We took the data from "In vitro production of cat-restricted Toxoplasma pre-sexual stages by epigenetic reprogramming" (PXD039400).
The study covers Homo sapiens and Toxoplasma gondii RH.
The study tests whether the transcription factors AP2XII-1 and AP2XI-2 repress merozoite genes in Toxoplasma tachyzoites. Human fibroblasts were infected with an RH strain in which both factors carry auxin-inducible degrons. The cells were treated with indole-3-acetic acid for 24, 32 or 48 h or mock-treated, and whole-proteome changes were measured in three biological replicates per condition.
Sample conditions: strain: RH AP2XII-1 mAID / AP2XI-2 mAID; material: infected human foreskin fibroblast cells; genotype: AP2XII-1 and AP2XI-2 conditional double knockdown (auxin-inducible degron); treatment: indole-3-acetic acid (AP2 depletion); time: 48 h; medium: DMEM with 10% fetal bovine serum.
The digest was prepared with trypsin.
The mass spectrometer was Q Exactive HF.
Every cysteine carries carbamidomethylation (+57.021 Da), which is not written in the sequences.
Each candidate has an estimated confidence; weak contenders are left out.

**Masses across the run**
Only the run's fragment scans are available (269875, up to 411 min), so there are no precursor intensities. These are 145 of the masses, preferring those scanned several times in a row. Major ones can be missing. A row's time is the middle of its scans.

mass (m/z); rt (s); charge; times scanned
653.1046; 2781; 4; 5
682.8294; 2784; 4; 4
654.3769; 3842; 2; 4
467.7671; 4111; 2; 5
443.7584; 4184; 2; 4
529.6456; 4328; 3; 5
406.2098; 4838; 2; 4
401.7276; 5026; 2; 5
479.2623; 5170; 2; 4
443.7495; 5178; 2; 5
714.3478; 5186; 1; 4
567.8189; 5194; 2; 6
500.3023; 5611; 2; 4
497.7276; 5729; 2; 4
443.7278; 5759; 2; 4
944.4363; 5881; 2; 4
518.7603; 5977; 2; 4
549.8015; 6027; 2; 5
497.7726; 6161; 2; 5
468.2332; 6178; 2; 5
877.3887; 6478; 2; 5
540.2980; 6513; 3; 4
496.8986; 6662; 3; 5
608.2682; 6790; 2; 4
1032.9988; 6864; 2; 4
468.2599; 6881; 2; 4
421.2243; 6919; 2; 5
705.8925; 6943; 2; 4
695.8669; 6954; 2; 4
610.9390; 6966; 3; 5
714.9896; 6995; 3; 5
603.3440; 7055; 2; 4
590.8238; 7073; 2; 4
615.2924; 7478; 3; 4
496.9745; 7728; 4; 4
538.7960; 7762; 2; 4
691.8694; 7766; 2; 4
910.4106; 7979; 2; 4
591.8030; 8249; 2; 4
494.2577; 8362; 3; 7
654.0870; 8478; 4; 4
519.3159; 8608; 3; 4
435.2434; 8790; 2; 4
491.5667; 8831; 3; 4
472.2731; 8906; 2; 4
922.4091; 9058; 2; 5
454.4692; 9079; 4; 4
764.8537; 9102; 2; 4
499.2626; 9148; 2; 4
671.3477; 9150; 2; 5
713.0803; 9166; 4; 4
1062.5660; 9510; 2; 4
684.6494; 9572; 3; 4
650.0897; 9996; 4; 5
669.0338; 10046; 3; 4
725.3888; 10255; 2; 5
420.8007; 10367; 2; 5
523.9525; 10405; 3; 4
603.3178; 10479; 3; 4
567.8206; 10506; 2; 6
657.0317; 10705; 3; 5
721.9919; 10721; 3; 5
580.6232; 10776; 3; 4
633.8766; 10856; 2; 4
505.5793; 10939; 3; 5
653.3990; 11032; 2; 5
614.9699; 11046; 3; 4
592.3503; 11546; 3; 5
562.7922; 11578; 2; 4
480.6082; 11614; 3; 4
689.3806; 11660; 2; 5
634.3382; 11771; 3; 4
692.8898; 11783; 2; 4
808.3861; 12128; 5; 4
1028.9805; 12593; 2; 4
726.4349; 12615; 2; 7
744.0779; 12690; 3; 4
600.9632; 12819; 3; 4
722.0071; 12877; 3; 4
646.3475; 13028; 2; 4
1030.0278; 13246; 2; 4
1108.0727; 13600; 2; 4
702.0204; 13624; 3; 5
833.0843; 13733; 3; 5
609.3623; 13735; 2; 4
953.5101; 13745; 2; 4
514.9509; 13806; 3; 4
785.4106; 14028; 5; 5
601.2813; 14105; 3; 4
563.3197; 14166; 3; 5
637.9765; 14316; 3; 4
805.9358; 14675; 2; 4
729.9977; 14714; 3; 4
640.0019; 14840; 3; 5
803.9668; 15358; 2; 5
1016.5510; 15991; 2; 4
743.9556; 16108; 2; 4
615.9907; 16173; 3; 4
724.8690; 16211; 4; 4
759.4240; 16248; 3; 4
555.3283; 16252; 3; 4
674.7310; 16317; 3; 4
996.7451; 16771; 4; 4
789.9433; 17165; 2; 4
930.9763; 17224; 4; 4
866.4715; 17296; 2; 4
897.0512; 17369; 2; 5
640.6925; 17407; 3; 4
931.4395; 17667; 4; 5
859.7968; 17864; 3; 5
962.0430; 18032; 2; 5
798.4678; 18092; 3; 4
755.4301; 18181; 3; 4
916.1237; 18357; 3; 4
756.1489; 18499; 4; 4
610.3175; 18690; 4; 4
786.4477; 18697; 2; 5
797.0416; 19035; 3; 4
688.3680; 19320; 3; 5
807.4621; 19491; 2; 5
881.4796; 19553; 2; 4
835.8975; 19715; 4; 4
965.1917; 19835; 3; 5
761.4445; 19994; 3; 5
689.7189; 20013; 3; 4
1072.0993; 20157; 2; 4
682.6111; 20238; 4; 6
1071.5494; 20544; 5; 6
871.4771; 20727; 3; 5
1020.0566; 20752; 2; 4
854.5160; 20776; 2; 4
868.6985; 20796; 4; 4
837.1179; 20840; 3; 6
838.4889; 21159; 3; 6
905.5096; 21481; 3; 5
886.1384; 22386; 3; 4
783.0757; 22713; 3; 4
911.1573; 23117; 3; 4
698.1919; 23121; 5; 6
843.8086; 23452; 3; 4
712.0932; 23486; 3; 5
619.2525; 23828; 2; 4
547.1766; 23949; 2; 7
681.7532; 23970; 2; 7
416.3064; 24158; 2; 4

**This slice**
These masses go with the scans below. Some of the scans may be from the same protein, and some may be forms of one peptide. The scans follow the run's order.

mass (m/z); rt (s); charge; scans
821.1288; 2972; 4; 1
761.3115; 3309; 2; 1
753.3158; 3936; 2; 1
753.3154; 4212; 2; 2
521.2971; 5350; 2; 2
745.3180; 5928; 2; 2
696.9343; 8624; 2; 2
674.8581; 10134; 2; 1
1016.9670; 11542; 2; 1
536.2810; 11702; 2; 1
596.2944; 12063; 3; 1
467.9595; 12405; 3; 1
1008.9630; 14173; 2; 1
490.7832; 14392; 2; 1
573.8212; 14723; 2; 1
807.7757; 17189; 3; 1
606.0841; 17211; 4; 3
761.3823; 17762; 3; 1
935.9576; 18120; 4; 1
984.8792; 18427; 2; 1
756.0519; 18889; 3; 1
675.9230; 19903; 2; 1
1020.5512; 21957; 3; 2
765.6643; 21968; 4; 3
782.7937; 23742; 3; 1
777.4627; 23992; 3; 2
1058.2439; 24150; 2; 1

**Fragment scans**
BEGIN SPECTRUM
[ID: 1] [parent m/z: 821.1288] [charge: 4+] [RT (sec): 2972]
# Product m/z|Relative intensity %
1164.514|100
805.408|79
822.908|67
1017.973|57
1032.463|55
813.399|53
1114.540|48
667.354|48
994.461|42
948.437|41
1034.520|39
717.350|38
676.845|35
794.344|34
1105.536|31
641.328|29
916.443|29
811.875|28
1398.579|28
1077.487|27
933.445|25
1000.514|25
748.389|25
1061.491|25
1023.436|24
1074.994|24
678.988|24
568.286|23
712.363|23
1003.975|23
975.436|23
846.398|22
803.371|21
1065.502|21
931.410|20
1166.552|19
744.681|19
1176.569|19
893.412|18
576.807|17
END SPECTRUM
Candidate peptides:
* RGDAPAVLTGEEHREETGENTGEEAQENQK (prob. 90%)
From: Flavodoxin domain-containing protein (TGRH88_063060, A0A7J6JV15, Toxoplasma gondii)
Labelled peaks: 568.29 b6; 667.35 b7; 678.99 b19^3; 717.35 y6; 846.40 y7; 916.44 b17-NH3^2; 975.44 y8; 1017.97 b19^2; 1032.46 y9; 1074.99 b20^2

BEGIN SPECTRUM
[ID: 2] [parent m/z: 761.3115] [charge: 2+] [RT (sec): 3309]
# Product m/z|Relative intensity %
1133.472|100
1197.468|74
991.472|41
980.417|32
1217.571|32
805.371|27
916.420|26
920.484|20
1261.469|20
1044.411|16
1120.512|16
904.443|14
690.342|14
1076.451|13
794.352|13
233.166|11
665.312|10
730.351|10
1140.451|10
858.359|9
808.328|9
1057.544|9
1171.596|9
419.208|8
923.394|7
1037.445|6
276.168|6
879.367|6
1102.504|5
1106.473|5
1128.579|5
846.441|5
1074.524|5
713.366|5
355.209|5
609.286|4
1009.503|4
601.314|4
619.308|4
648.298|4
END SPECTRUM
Candidate peptides:
* FIGCGEEYM(ox)PM(ox)R (prob. 90%)
From: GAP40 (BN1205_001980, B9PRA3, Toxoplasma gondii)
Labelled peaks: 233.17 a2; 355.21 y3-CH4SO; 419.21 y3; 665.31 y5-CH4SO; 794.35 y6-CH4SO; 858.36 y6; 923.39 y7-CH4SO; 980.42 y8-CH4SO; 1044.41 y8; 1140.45 y9-CH4SO; 1197.47 y10-CH4SO; 1261.47 y10
Further peaks fit a co-eluting peptide: TSDPESVDALDDTR, charge 2, m/z 760.84; its peaks: 276.17 y2; 619.31 y5; 690.34 y6; 805.37 y7; 904.44 y8; 991.47 y9; 1120.51 y10; 1217.57 y11

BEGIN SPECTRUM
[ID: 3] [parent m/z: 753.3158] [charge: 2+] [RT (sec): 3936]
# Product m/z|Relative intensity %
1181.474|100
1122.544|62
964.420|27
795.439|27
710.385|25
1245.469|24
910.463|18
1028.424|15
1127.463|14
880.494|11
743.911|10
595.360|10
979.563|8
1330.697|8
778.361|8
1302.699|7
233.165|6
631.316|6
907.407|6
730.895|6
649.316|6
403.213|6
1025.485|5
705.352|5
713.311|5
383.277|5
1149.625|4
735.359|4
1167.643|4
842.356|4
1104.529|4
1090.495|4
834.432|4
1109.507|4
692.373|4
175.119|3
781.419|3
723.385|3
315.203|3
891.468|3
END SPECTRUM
Relative to scan 2, this peptide measures about 15.99 Da lighter. Shifted by that mass: scan 2's y3 to 403.21, y6 to 842.36, y8 to 1028.42, y10 to 1245.47.
Candidate peptides:
* FIGCGEEYM(ox)PMR (prob. 90%)
From: GAP40 (BN1205_001980, B9PRA3, Toxoplasma gondii)
Labelled peaks: 175.12 y1; 233.17 a2; 403.21 y3; 649.32 y5-CH4SO; 713.31 y5; 778.36 y6-CH4SO; 842.36 y6; 964.42 y8-CH4SO; 1028.42 y8; 1181.47 y10-CH4SO; 1245.47 y10
Further peaks fit a co-eluting peptide: LLRPDDAVVSTYR, charge 2, m/z 752.91; its peaks: 383.28 b3; 595.36 b5; 710.39 b6; 781.42 b7; 795.44 y7; 880.49 b8; 910.46 y8; 979.56 b9; 1025.49 y9; 1122.54 y10; 1167.64 b11; 1330.70 b12

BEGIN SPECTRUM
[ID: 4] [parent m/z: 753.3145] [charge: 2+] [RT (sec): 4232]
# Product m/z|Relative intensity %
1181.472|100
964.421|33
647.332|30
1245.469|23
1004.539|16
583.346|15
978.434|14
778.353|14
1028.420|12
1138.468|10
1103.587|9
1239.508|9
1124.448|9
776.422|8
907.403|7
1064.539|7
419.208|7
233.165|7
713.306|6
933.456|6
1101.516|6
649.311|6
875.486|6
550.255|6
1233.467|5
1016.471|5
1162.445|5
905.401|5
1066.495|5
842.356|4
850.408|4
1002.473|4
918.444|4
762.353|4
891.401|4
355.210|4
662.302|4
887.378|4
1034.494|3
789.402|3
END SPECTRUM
The same precursor as scan 3, but 5 min later. A modification may sit on another residue here, which would move the fragments between the two sites. Recurring here: scan 3's y5, y6, y8 and y10.
Candidate peptides:
* FIGCGEEYMPM(ox)R (prob. 85%)
From: GAP40 (BN1205_001980, B9PRA3, Toxoplasma gondii)
Labelled peaks: 233.17 a2; 355.21 y3-CH4SO; 419.21 y3; 550.26 y4; 649.31 y5-CH4SO; 713.31 y5; 778.35 y6-CH4SO; 842.36 y6; 907.40 y7-CH4SO; 964.42 y8-CH4SO; 1028.42 y8; 1124.45 y9-CH4SO; 1181.47 y10-CH4SO; 1245.47 y10

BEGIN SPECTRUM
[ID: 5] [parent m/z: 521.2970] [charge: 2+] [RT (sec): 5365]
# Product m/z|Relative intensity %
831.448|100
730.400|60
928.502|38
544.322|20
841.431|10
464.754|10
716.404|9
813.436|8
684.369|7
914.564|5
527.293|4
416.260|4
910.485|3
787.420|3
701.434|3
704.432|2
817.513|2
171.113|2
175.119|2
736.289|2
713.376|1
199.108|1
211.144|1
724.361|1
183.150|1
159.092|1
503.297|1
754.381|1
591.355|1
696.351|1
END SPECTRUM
Candidate peptides:
* LPTWQQIR (prob. 99%)
From: GAP40 (BN1205_001980, B9PRA3, Toxoplasma gondii)
Labelled peaks: 159.09 Imm-W; 171.11 internal-PT-CO; 175.12 y1; 183.15 a2; 199.11 internal-PT; 211.14 b2; 416.26 y3; 464.75 y7^2; 527.29 y4-NH3; 544.32 y4; 713.38 y5-NH3; 730.40 y5; 813.44 y6-H2O; 831.45 y6; 910.49 y7-H2O; 928.50 y7

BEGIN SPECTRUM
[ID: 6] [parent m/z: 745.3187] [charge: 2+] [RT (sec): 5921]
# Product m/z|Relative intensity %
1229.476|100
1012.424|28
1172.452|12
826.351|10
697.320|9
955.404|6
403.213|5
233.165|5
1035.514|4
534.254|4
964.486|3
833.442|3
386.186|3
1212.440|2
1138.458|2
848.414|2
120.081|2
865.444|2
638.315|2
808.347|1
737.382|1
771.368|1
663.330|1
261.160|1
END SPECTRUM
Relative to scan 4, this peptide measures about 15.99 Da lighter. Moved by the same mass: scan 4's y3 to 403.21, y4 to 534.25, y5 to 697.32, y8 to 1012.42, y10 to 1229.48.
Candidate peptides:
* FIGCGEEYMPMR (prob. 99%)
From: GAP40 (BN1205_001980, B9PRA3, Toxoplasma gondii)
Labelled peaks: 120.08 Imm-F; 233.17 a2; 261.16 b2; 386.19 y3-NH3; 403.21 y3; 534.25 y4; 697.32 y5; 808.35 y6-H2O; 955.40 y7; 1012.42 y8; 1172.45 y9; 1212.44 y10-NH3; 1229.48 y10

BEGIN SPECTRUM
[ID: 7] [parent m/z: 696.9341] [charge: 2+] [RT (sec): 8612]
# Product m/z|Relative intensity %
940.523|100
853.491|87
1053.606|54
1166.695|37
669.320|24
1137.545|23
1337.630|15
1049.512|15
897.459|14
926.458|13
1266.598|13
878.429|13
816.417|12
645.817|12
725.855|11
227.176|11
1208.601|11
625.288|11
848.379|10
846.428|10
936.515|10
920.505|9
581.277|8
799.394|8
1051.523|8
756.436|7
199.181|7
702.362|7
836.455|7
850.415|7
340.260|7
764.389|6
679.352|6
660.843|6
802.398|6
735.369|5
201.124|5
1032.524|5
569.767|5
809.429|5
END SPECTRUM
Candidate peptides:
* LILISPGTGVAPVR (prob. 90%)
From: Flavodoxin domain-containing protein (TGRH88_063060, A0A7J6JV15, Toxoplasma gondii)
Labelled peaks: 199.18 a2; 201.12 internal-IS; 227.18 b2; 340.26 b3; 756.44 y8; 853.49 y9; 940.52 y10; 1053.61 y11; 1166.70 y12

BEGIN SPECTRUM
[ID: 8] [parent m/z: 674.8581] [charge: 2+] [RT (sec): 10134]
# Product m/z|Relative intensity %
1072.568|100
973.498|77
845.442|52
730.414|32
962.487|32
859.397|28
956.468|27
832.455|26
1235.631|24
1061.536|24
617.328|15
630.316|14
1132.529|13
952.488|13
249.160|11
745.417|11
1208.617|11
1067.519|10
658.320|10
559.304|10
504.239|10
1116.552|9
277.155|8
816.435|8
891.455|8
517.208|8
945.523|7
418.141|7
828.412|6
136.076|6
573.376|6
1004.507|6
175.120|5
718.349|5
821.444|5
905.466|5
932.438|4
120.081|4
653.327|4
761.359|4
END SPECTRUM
Candidate peptides:
* IYVQDLLEEAR (prob. 99%)
From: Flavodoxin domain-containing protein (TGRH88_063060, A0A7J6JV15, Toxoplasma gondii)
Labelled peaks: 136.08 Imm-Y; 175.12 y1; 249.16 a2; 277.16 b2; 504.24 y4; 617.33 y5; 730.41 y6; 828.41 y7-NH3; 845.44 y7; 956.47 y8-NH3; 973.50 y8; 1072.57 y9; 1235.63 y10

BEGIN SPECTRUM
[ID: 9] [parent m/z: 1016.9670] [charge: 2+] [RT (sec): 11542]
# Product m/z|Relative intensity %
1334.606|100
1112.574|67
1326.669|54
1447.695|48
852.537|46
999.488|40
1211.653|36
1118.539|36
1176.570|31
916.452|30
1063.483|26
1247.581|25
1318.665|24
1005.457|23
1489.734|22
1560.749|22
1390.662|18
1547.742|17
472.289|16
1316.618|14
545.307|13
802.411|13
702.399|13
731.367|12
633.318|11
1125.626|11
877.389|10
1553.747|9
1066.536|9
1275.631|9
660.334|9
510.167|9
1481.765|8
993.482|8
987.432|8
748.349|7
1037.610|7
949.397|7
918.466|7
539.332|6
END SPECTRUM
Candidate peptides:
* TFCAYDVIM(ox)NAADVEAAR (prob. 99%)
From: GAP40 (BN1205_001980, B9PRA3, Toxoplasma gondii)
Labelled peaks: 545.31 y5; 660.33 y6; 731.37 y7; 802.41 y8; 916.45 y9; 999.49 y10-CH4SO; 1063.48 y10; 1112.57 y11-CH4SO; 1176.57 y11; 1275.63 y12; 1326.67 y13-CH4SO; 1390.66 y13; 1489.73 y14-CH4SO; 1553.75 y14
Further peaks fit a co-eluting peptide: ELESQISELQEDLESER, charge 2, m/z 1017.48; its peaks: 633.32 y5; 748.35 y6; 877.39 y7; 1005.46 y8; 1118.54 y9; 1247.58 y10; 1334.61 y11; 1447.70 y12

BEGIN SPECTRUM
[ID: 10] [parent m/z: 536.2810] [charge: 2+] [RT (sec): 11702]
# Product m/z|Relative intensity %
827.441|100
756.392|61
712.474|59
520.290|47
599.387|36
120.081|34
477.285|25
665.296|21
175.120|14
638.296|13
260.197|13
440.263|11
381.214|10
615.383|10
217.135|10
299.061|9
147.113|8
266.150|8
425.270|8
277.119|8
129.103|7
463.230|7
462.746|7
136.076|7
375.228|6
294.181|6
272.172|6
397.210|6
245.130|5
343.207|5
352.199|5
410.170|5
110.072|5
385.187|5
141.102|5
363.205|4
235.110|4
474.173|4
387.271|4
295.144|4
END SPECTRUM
Candidate peptides:
* FPASFFDLK (prob. 99%)
From: Flavodoxin domain-containing protein (TGRH88_063060, A0A7J6JV15, Toxoplasma gondii)
Labelled peaks: 120.08 Imm-F; 129.10 y1-H2O; 147.11 y1; 217.14 a2; 235.11 internal-SF; 245.13 b2; 260.20 y2; 295.14 internal-FF; 375.23 y3; 385.19 b4-H2O; 410.17 internal-FFD; 462.75 y8^2; 665.30 internal-PASFFD; 756.39 y6; 827.44 y7

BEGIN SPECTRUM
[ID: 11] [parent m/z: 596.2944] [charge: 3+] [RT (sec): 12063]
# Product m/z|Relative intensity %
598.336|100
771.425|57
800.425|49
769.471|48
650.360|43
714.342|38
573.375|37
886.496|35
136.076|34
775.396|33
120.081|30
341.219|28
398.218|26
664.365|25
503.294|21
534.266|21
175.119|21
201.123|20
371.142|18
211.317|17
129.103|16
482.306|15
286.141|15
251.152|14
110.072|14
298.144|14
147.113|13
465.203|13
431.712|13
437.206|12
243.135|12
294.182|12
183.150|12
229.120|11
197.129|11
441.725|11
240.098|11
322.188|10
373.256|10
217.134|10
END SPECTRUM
Candidate peptides: not identified

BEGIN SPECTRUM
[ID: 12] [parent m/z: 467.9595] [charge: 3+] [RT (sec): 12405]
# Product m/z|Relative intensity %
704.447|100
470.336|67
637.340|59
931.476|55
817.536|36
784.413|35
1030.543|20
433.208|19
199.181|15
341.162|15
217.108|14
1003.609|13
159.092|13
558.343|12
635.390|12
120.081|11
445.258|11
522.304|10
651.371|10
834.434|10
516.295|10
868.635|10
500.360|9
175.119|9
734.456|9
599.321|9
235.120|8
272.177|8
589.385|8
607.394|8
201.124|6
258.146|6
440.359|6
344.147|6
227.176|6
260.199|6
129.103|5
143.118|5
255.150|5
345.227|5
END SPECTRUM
Candidate peptides:
* LLATWIPHPLLK (prob. 99%)
From: Flavodoxin domain-containing protein (TGRH88_063060, A0A7J6JV15, Toxoplasma gondii)
Labelled peaks: 129.10 y1-H2O; 159.09 Imm-W; 199.18 a2; 227.18 b2; 260.20 y2; 445.26 internal-IPHP; 470.34 y4; 558.34 internal-PHPLL; 607.39 y5; 704.45 y6; 817.54 y7; 1003.61 y8
Further peaks fit a co-eluting peptide: LSGLVFFPHLDR, charge 3, m/z 467.60; its peaks: 175.12 y1; 201.12 b2; 258.15 b3; 637.34 y5; 784.41 y6; 931.48 y7

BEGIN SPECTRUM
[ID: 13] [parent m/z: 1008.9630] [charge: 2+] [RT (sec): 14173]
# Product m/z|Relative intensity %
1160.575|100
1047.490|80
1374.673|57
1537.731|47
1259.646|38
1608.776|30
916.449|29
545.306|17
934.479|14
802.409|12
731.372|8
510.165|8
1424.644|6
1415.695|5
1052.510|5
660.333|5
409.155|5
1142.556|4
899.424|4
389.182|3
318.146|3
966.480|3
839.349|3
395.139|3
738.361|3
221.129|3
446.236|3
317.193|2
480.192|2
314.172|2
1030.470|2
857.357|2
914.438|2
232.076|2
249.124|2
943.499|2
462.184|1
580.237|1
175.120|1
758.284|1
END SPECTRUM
Against scan 9, the neutral mass is about 16.01 Da lighter. Recurring here: scan 9's y5, y6, y7, y8 and y9. Shifted by that mass: that scan's y10 to 1047.49, y11 to 1160.58, y12 to 1259.65, y13 to 1374.67, y14 to 1537.73.
Candidate peptides:
* TFCAYDVIMNAADVEAAR (prob. 99%)
From: GAP40 (BN1205_001980, B9PRA3, Toxoplasma gondii)
Labelled peaks: 175.12 y1; 221.13 a2; 232.08 internal-CA; 249.12 b2; 317.19 y3; 395.14 internal-CAY; 409.16 b3; 446.24 y4; 462.18 b4-H2O; 480.19 b4; 510.17 internal-CAYD; 545.31 y5; 660.33 y6; 731.37 y7; 758.28 b6; 802.41 y8; 839.35 b7-H2O; 857.36 b7; 899.42 y9-NH3; 916.45 y9; 1030.47 y10-NH3; 1047.49 y10; 1160.58 y11; 1259.65 y12; 1374.67 y13; 1537.73 y14; 1608.78 y15

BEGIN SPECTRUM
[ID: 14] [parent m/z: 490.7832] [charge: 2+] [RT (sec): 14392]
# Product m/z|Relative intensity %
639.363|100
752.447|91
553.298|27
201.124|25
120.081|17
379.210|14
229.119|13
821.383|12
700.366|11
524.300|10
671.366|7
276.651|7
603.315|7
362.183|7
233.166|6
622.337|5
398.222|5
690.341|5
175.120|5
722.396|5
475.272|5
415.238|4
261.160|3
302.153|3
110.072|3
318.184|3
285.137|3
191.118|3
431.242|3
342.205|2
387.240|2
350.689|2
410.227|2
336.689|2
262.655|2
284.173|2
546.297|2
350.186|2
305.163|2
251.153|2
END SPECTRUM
Candidate peptides:
* DLLFLGFR (prob. 55%)
From: Flavodoxin domain-containing protein (TGRH88_063060, A0A7J6JV15, Toxoplasma gondii), if the peptide is right
Labelled peaks: 120.08 Imm-F; 175.12 y1; 201.12 a2; 229.12 b2; 233.17 internal-LF-CO; 261.16 internal-LF; 305.16 y2-NH3; 318.18 internal-FLG; 342.21 b3; 362.18 y3-NH3; 379.21 y3; 475.27 y4-NH3; 622.34 y5-NH3; 639.36 y5; 752.45 y6

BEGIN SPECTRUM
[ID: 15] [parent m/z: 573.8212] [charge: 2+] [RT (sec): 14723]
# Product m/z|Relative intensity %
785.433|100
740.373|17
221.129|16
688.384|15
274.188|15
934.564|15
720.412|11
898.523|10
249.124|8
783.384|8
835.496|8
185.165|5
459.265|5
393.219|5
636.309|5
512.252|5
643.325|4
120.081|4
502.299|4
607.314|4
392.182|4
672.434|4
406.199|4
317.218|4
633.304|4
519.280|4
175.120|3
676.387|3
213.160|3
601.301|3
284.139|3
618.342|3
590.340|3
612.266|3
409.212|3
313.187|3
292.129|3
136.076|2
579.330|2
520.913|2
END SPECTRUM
Candidate peptides:
* TFLPWLDVR (prob. 99%)
From: Flavodoxin domain-containing protein (TGRH88_063060, A0A7J6JV15, Toxoplasma gondii)
Labelled peaks: 120.08 Imm-F; 175.12 y1; 221.13 a2; 249.12 b2; 274.19 y2; 284.14 internal-PW; 393.22 y6^2; 459.27 b4; 502.30 y4; 512.25 internal-PWLD; 688.38 y5; 785.43 y6; 898.52 y7

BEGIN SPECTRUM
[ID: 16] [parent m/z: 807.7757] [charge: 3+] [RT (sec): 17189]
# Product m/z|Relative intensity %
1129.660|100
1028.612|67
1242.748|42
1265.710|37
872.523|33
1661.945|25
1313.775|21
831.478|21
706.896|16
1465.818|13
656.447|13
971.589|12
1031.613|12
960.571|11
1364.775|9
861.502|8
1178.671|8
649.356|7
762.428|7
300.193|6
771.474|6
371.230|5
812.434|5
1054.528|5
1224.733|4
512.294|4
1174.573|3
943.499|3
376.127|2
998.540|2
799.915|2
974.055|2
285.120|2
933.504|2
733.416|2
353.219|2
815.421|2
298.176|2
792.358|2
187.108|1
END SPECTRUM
Candidate peptides:
* TNCVATLPVTVSFAVVLHHVTR (prob. 99%)
From: GAP40 (BN1205_001980, B9PRA3, Toxoplasma gondii)
Labelled peaks: 298.18 internal-PVT; 376.13 b3; 512.29 y4; 649.36 y5; 733.42 y13^2; 762.43 y6; 831.48 y15^2; 861.50 y7; 960.57 y8; 974.06 y18^2; 1031.61 y9; 1178.67 y10; 1265.71 y11; 1364.78 y12; 1465.82 y13; 1661.95 y15
Further peaks fit a co-eluting peptide: SVLALTGVTDAALLLR, charge 2, m/z 806.99; its peaks: 187.11 b2; 300.19 b3; 371.23 b4; 656.45 y6; 771.47 y7; 872.52 y8; 971.59 y9; 1028.61 y10; 1129.66 y11; 1313.78 y13

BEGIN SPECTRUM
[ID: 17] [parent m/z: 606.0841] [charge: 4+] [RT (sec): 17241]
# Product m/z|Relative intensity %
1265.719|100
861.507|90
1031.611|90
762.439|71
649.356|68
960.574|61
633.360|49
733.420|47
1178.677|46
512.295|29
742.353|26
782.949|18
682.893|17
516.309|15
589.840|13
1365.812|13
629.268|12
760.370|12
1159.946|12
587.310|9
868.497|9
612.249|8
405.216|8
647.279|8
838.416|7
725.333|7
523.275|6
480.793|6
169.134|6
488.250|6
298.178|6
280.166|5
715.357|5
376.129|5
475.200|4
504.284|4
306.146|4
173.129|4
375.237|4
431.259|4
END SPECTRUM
The same neutral mass as scan 16, at another charge. Shared peaks include scan 16's y5, y6, y7, y8, y9, y10, y11 and y13^2.
Candidate peptides:
* TNCVATLPVTVSFAVVLHHVTR (prob. 99%)
From: GAP40 (BN1205_001980, B9PRA3, Toxoplasma gondii)
Labelled peaks: 280.17 internal-PVT-H2O; 298.18 internal-PVT; 306.15 internal-SFA; 375.24 y3; 376.13 b3; 405.22 internal-VSFA; 431.26 y7^2; 475.20 b4; 480.79 y8^2; 512.30 y4; 516.31 y9^2; 589.84 y10^2; 629.27 b6-H2O; 633.36 y11^2; 647.28 b6; 649.36 y5; 682.89 y12^2; 733.42 y13^2; 742.35 b7-H2O; 760.37 b7; 762.44 y6; 782.95 y14^2; 861.51 y7; 960.57 y8; 1031.61 y9; 1178.68 y10; 1265.72 y11

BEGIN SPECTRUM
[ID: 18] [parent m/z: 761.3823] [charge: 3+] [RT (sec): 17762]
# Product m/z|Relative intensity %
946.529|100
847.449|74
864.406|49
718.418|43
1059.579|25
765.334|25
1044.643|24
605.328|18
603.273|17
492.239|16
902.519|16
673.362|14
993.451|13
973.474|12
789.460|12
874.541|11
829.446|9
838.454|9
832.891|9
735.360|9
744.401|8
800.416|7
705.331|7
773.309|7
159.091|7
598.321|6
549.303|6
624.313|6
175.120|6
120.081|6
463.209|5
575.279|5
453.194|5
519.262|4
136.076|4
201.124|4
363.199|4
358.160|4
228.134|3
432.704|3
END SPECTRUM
Candidate peptides:
* AHPM(ox)PSQVEETLVEILETSR (prob. 99%)
From: Flavodoxin domain-containing protein (TGRH88_063060, A0A7J6JV15, Toxoplasma gondii)
Labelled peaks: 175.12 y1; 228.13 internal-QV; 358.16 internal-VEE; 363.20 y3; 432.70 b8^2; 453.19 b4; 492.24 y4; 603.27 b11-H2O^2; 605.33 y5; 718.42 y6; 765.33 b7; 829.45 y7-H2O; 847.45 y7; 864.41 b8; 946.53 y8; 993.45 b9

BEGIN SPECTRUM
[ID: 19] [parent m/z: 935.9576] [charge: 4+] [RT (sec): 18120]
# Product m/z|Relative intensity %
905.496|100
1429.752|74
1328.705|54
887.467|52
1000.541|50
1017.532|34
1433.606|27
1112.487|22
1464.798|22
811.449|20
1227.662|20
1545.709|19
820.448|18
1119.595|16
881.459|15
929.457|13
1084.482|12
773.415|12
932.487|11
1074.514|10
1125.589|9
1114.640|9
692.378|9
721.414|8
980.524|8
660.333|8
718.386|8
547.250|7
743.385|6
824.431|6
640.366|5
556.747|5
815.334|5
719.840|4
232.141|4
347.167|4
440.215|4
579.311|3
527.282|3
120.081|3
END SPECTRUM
Candidate peptides: no confident match

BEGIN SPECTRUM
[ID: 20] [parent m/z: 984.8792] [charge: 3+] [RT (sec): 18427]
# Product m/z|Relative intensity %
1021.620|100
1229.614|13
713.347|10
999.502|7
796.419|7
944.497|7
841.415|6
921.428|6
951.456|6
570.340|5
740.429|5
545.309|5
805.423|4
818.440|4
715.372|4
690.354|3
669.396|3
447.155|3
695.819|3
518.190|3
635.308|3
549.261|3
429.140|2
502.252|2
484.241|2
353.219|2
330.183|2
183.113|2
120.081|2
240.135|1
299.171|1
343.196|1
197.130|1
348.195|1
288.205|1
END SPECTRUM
Candidate peptides:
* FSILGSLTSATSQSQGPVAVPALAVPQLGR (prob. 60%)
From: Uncharacterized protein (TGVEG_297120, V4YNY2, Toxoplasma gondii), if the peptide is right
Labelled peaks: 120.08 Imm-F; 197.13 internal-PV; 299.17 internal-QLG; 330.18 b3-H2O; 348.20 b3; 353.22 internal-PALA; 570.34 y5; 669.40 y6; 740.43 y7; 1021.62 y10

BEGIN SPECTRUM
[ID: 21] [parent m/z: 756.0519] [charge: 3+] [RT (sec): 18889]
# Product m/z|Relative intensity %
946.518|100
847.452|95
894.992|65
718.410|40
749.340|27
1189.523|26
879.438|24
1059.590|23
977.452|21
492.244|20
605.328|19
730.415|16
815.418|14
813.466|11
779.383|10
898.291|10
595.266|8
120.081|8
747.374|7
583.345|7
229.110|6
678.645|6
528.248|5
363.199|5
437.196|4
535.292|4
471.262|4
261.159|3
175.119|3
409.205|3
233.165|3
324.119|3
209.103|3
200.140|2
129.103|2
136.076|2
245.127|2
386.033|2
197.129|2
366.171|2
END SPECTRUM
Relative to scan 18, the neutral mass is about 15.99 Da lighter. The peaks in common include scan 18's y1, y3, y4, y5, y6, y7 and y8. Moved by the same mass: that scan's b4 to 437.20, b7 to 749.34, b9 to 977.45.
Candidate peptides:
* AHPMPSQVEETLVEILETSR (prob. 99%)
From: Flavodoxin domain-containing protein (TGRH88_063060, A0A7J6JV15, Toxoplasma gondii)
Labelled peaks: 175.12 y1; 209.10 b2; 245.13 y2-NH3; 363.20 y3; 366.17 b7-H2O^2; 409.21 a4; 437.20 b4; 492.24 y4; 595.27 b11-H2O^2; 605.33 y5; 718.41 y6; 749.34 b7; 847.45 y7; 879.44 b16-NH3^2; 946.52 y8; 977.45 b9; 1189.52 b11-H2O

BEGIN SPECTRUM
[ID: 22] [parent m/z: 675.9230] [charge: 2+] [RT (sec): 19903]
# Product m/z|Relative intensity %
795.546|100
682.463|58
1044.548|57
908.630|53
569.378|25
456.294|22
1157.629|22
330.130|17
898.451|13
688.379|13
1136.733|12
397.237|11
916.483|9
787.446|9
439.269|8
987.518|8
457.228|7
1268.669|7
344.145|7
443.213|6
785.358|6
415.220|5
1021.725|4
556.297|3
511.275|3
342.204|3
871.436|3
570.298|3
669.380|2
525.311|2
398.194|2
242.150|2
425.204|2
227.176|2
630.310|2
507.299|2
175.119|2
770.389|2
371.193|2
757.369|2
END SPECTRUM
Candidate peptides:
* VDDLLLLLPALR (prob. 99%)
From: Flavodoxin domain-containing protein (TGRH88_063060, A0A7J6JV15, Toxoplasma gondii)
Labelled peaks: 175.12 y1; 227.18 internal-LL; 330.13 b3; 342.20 internal-DLL; 344.15 internal-DDL; 415.22 a4; 425.20 b4-H2O; 439.27 y4-NH3; 443.21 b4; 456.29 y4; 457.23 internal-DDLL; 556.30 b5; 569.38 y5; 669.38 b6; 682.46 y6; 795.55 y7; 908.63 y8; 1021.73 y9; 1136.73 y10

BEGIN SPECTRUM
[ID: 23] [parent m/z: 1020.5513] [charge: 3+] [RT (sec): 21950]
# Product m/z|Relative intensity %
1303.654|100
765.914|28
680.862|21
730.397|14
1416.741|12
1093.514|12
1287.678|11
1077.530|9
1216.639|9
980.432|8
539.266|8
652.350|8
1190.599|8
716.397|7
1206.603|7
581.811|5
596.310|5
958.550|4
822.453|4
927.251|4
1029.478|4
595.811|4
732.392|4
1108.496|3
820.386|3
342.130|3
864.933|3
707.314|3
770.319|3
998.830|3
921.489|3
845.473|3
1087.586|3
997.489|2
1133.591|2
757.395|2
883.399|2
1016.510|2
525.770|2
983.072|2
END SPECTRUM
Candidate peptides:
* GNLLYNHQHIIGVALLPILCLVCGESR (prob. 99%)
From: GAP40 (BN1205_001980, B9PRA3, Toxoplasma gondii)
Labelled peaks: 539.27 b9^2; 595.81 b10^2; 596.31 b10^2+i; 652.35 b11^2; 680.86 b12^2; 707.31 y6; 730.40 b13^2; 757.40 b14-NH3^2; 765.91 b14^2; 822.45 b15^2; 980.43 y8; 1077.53 b9; 1093.51 y9; 1190.60 b10; 1206.60 y10; 1303.65 y11; 1416.74 y12
Further peaks fit a co-eluting peptide: FYPEDVAEELIQDITQK, charge 2, m/z 1019.51; its peaks: 732.39 y6; 845.47 y7; 1216.64 y10; 1287.68 y11

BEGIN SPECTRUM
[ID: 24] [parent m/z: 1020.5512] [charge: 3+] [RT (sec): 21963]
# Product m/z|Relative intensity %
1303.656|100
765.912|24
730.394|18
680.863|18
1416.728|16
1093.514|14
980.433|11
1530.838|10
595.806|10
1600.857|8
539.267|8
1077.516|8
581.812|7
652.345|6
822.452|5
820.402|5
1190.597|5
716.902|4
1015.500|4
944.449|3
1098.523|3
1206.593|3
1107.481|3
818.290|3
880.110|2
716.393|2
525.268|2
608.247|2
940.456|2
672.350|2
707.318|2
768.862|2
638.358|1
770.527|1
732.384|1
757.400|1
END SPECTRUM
Same precursor as scan 23 and at about the same time. Recurring here: scan 23's b14^2, b15^2, y6, y8, y9, y10, y11 and y12.
Candidate peptides:
* GNLLYNHQHIIGVALLPILCLVCGESR (prob. 99%)
From: GAP40 (BN1205_001980, B9PRA3, Toxoplasma gondii)
Labelled peaks: 539.27 b9^2; 595.81 b10^2; 608.25 y5; 652.35 b11^2; 672.35 b12-NH3^2; 680.86 b12^2; 707.32 y6; 730.39 b13^2; 757.40 b14-NH3^2; 765.91 b14^2; 820.40 y7; 822.45 b15^2; 940.46 b8; 980.43 y8; 1077.52 b9; 1093.51 y9; 1190.60 b10; 1206.59 y10; 1303.66 y11; 1416.73 y12; 1530.84 b14; 1600.86 y14

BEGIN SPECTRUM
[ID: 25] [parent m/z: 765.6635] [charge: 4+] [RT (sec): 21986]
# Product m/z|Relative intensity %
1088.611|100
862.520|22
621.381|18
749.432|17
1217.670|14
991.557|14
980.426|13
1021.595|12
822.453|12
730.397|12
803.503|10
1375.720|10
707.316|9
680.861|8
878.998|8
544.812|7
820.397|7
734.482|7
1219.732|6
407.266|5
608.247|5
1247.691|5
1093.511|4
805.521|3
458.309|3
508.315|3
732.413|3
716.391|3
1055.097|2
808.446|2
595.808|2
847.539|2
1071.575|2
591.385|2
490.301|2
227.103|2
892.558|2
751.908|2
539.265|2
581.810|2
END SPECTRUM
The same neutral mass as scan 24, at another charge and at about the same time. The peaks in common include scan 24's b12^2, b13^2, b15^2, y5, y6, y7, y8 and y9.
Candidate peptides:
* GNLLYNHQHIIGVALLPILCLVCGESR (prob. 90%)
From: GAP40 (BN1205_001980, B9PRA3, Toxoplasma gondii)
Labelled peaks: 539.27 b9^2; 595.81 b10^2; 608.25 y5; 680.86 b12^2; 707.32 y6; 730.40 b13^2; 820.40 y7; 822.45 b15^2; 879.00 b16^2; 980.43 y8; 1093.51 y9

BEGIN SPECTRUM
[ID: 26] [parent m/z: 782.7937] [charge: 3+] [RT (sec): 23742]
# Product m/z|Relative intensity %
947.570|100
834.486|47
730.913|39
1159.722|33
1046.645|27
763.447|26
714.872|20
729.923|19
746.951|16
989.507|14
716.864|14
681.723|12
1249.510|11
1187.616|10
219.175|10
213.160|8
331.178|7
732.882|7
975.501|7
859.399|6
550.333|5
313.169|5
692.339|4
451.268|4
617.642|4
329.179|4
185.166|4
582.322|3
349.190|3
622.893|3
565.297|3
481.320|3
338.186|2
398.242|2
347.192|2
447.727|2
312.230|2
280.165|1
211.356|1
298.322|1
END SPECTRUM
Candidate peptides:
* LVVPSIVNAFM(ox)LVLANVVLYR (prob. 99%)
From: GAP40 (BN1205_001980, B9PRA3, Toxoplasma gondii)
Labelled peaks: 185.17 a2; 213.16 b2; 312.23 b3; 338.19 y2; 398.24 internal-IVNA; 451.27 y3; 550.33 y4; 582.32 internal-PSIVNA; 763.45 y6; 834.49 y7; 947.57 y8; 1046.65 y9; 1159.72 y10

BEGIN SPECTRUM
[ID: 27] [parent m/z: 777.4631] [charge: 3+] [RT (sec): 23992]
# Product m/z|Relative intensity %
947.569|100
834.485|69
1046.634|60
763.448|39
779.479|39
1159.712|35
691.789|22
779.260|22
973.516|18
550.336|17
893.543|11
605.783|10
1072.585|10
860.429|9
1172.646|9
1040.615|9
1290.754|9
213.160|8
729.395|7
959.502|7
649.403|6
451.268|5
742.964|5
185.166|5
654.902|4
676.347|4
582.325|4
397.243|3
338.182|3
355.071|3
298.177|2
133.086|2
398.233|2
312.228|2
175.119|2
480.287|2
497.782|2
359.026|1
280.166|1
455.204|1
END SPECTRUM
Compared with scan 26, this peptide measures about 15.99 Da lighter. Recurring here: that scan's y2, y3, y4, y6, y7, y8, y9 and y10.
Candidate peptides:
* LVVPSIVNAFMLVLANVVLYR (prob. 99%)
From: GAP40 (BN1205_001980, B9PRA3, Toxoplasma gondii)
Labelled peaks: 175.12 y1; 185.17 a2; 213.16 b2; 280.17 internal-PSI-H2O; 298.18 internal-PSI; 312.23 b3; 338.18 y2; 397.24 internal-VPSI; 451.27 y3; 550.34 y4; 582.33 internal-PSIVNA; 649.40 y5; 763.45 y6; 834.49 y7; 893.54 b9; 947.57 y8; 1040.62 b10; 1046.63 y9; 1159.71 y10; 1290.75 y11

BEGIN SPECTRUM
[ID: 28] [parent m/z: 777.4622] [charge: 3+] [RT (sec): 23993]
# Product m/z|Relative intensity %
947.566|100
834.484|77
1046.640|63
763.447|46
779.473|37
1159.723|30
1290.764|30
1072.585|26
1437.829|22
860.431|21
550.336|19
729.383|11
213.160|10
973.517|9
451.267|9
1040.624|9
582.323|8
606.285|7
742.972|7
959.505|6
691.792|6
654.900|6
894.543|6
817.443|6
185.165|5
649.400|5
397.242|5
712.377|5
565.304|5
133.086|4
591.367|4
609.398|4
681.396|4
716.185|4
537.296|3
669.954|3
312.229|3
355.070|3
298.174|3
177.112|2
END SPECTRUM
Same precursor as scan 27 and at about the same time. The peaks in common include scan 27's y4, y5, y6, y7, y8, y9, y10 and y11.
Candidate peptides:
* LVVPSIVNAFMLVLANVVLYR (prob. 99%)
From: GAP40 (BN1205_001980, B9PRA3, Toxoplasma gondii)
Labelled peaks: 185.17 a2; 213.16 b2; 298.17 internal-PSI; 312.23 b3; 397.24 internal-VPSI; 451.27 y3; 550.34 y4; 582.32 internal-PSIVNA; 609.40 b6; 649.40 y5; 763.45 y6; 834.48 y7; 947.57 y8; 1040.62 b10; 1046.64 y9; 1159.72 y10; 1290.76 y11; 1437.83 y12

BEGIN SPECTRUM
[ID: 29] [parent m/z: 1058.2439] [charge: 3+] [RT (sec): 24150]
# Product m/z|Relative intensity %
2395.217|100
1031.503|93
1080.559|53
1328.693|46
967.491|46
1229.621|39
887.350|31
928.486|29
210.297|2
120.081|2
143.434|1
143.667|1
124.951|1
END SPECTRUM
Candidate peptides:
* FVQDPEIVTAEVLFLILTLSNVFVM(ox)YR (prob. 60%)
From: GAP40 (BN1205_001980, B9PRA3, Toxoplasma gondii), if the peptide is right
Labelled peaks: 120.08 Imm-F; 928.49 b8; 1031.50 y8; 1229.62 b11; 1328.69 b12

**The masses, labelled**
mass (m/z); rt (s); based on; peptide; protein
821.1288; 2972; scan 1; RGDAPAVLTGEEHREETGENTGEEAQENQK; Flavodoxin domain-containing protein (A0A7J6JV15)
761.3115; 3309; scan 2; FIGCGEEYM(ox)PM(ox)R; GAP40 (B9PRA3)
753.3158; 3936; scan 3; FIGCGEEYM(ox)PMR; GAP40 (B9PRA3)
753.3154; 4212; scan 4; FIGCGEEYMPM(ox)R; GAP40 (B9PRA3)
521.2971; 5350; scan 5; LPTWQQIR; GAP40 (B9PRA3)
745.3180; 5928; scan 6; FIGCGEEYMPMR; GAP40 (B9PRA3)
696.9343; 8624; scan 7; LILISPGTGVAPVR; Flavodoxin domain-containing protein (A0A7J6JV15)
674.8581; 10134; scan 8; IYVQDLLEEAR; Flavodoxin domain-containing protein (A0A7J6JV15)
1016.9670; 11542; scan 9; TFCAYDVIM(ox)NAADVEAAR; GAP40 (B9PRA3)
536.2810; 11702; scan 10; FPASFFDLK; Flavodoxin domain-containing protein (A0A7J6JV15)
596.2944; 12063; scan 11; no label; -
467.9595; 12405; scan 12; LLATWIPHPLLK; Flavodoxin domain-containing protein (A0A7J6JV15)
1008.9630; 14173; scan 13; TFCAYDVIMNAADVEAAR; GAP40 (B9PRA3)
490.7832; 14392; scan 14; DLLFLGFR (uncertain); Flavodoxin domain-containing protein (A0A7J6JV15), if the peptide is right
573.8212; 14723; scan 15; TFLPWLDVR; Flavodoxin domain-containing protein (A0A7J6JV15)
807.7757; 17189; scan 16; TNCVATLPVTVSFAVVLHHVTR; GAP40 (B9PRA3)
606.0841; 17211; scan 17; TNCVATLPVTVSFAVVLHHVTR; GAP40 (B9PRA3)
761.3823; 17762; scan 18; AHPM(ox)PSQVEETLVEILETSR; Flavodoxin domain-containing protein (A0A7J6JV15)
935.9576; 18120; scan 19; no label; -
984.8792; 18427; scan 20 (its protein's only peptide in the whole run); FSILGSLTSATSQSQGPVAVPALAVPQLGR (uncertain); Uncharacterized protein (V4YNY2), if the peptide is right (rests on one peptide)
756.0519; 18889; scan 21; AHPMPSQVEETLVEILETSR; Flavodoxin domain-containing protein (A0A7J6JV15)
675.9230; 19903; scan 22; VDDLLLLLPALR; Flavodoxin domain-containing protein (A0A7J6JV15)
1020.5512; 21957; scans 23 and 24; GNLLYNHQHIIGVALLPILCLVCGESR; GAP40 (B9PRA3)
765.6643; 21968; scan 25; GNLLYNHQHIIGVALLPILCLVCGESR; GAP40 (B9PRA3)
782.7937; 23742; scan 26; LVVPSIVNAFM(ox)LVLANVVLYR; GAP40 (B9PRA3)
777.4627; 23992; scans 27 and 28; LVVPSIVNAFMLVLANVVLYR; GAP40 (B9PRA3)
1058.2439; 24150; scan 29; FVQDPEIVTAEVLFLILTLSNVFVM(ox)YR (uncertain); GAP40 (B9PRA3), if the peptide is right

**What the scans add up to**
- Scans 1, 7, 8, 10, 12, 15, 18, 21 and 22: 8 peptides of Flavodoxin domain-containing protein (TGRH88_063060, A0A7J6JV15, Toxoplasma gondii). These scans cover residues 166-177, 506-535, 568-579, 817-825, 828-841, 911-919, 952-962 and 982-1001 of its 1027 residues. Scan 14 may belong here too.
- Scans 2, 3, 4, 5, 6, 9, 13, 16, 17, 23, 24, 25, 26, 27 and 28: 6 peptides of GAP40 (BN1205_001980, B9PRA3, Toxoplasma gondii). These scans cover residues 9-16, 97-151, 206-232 and 316-333 of its 385 residues. Scan 29 may belong here too.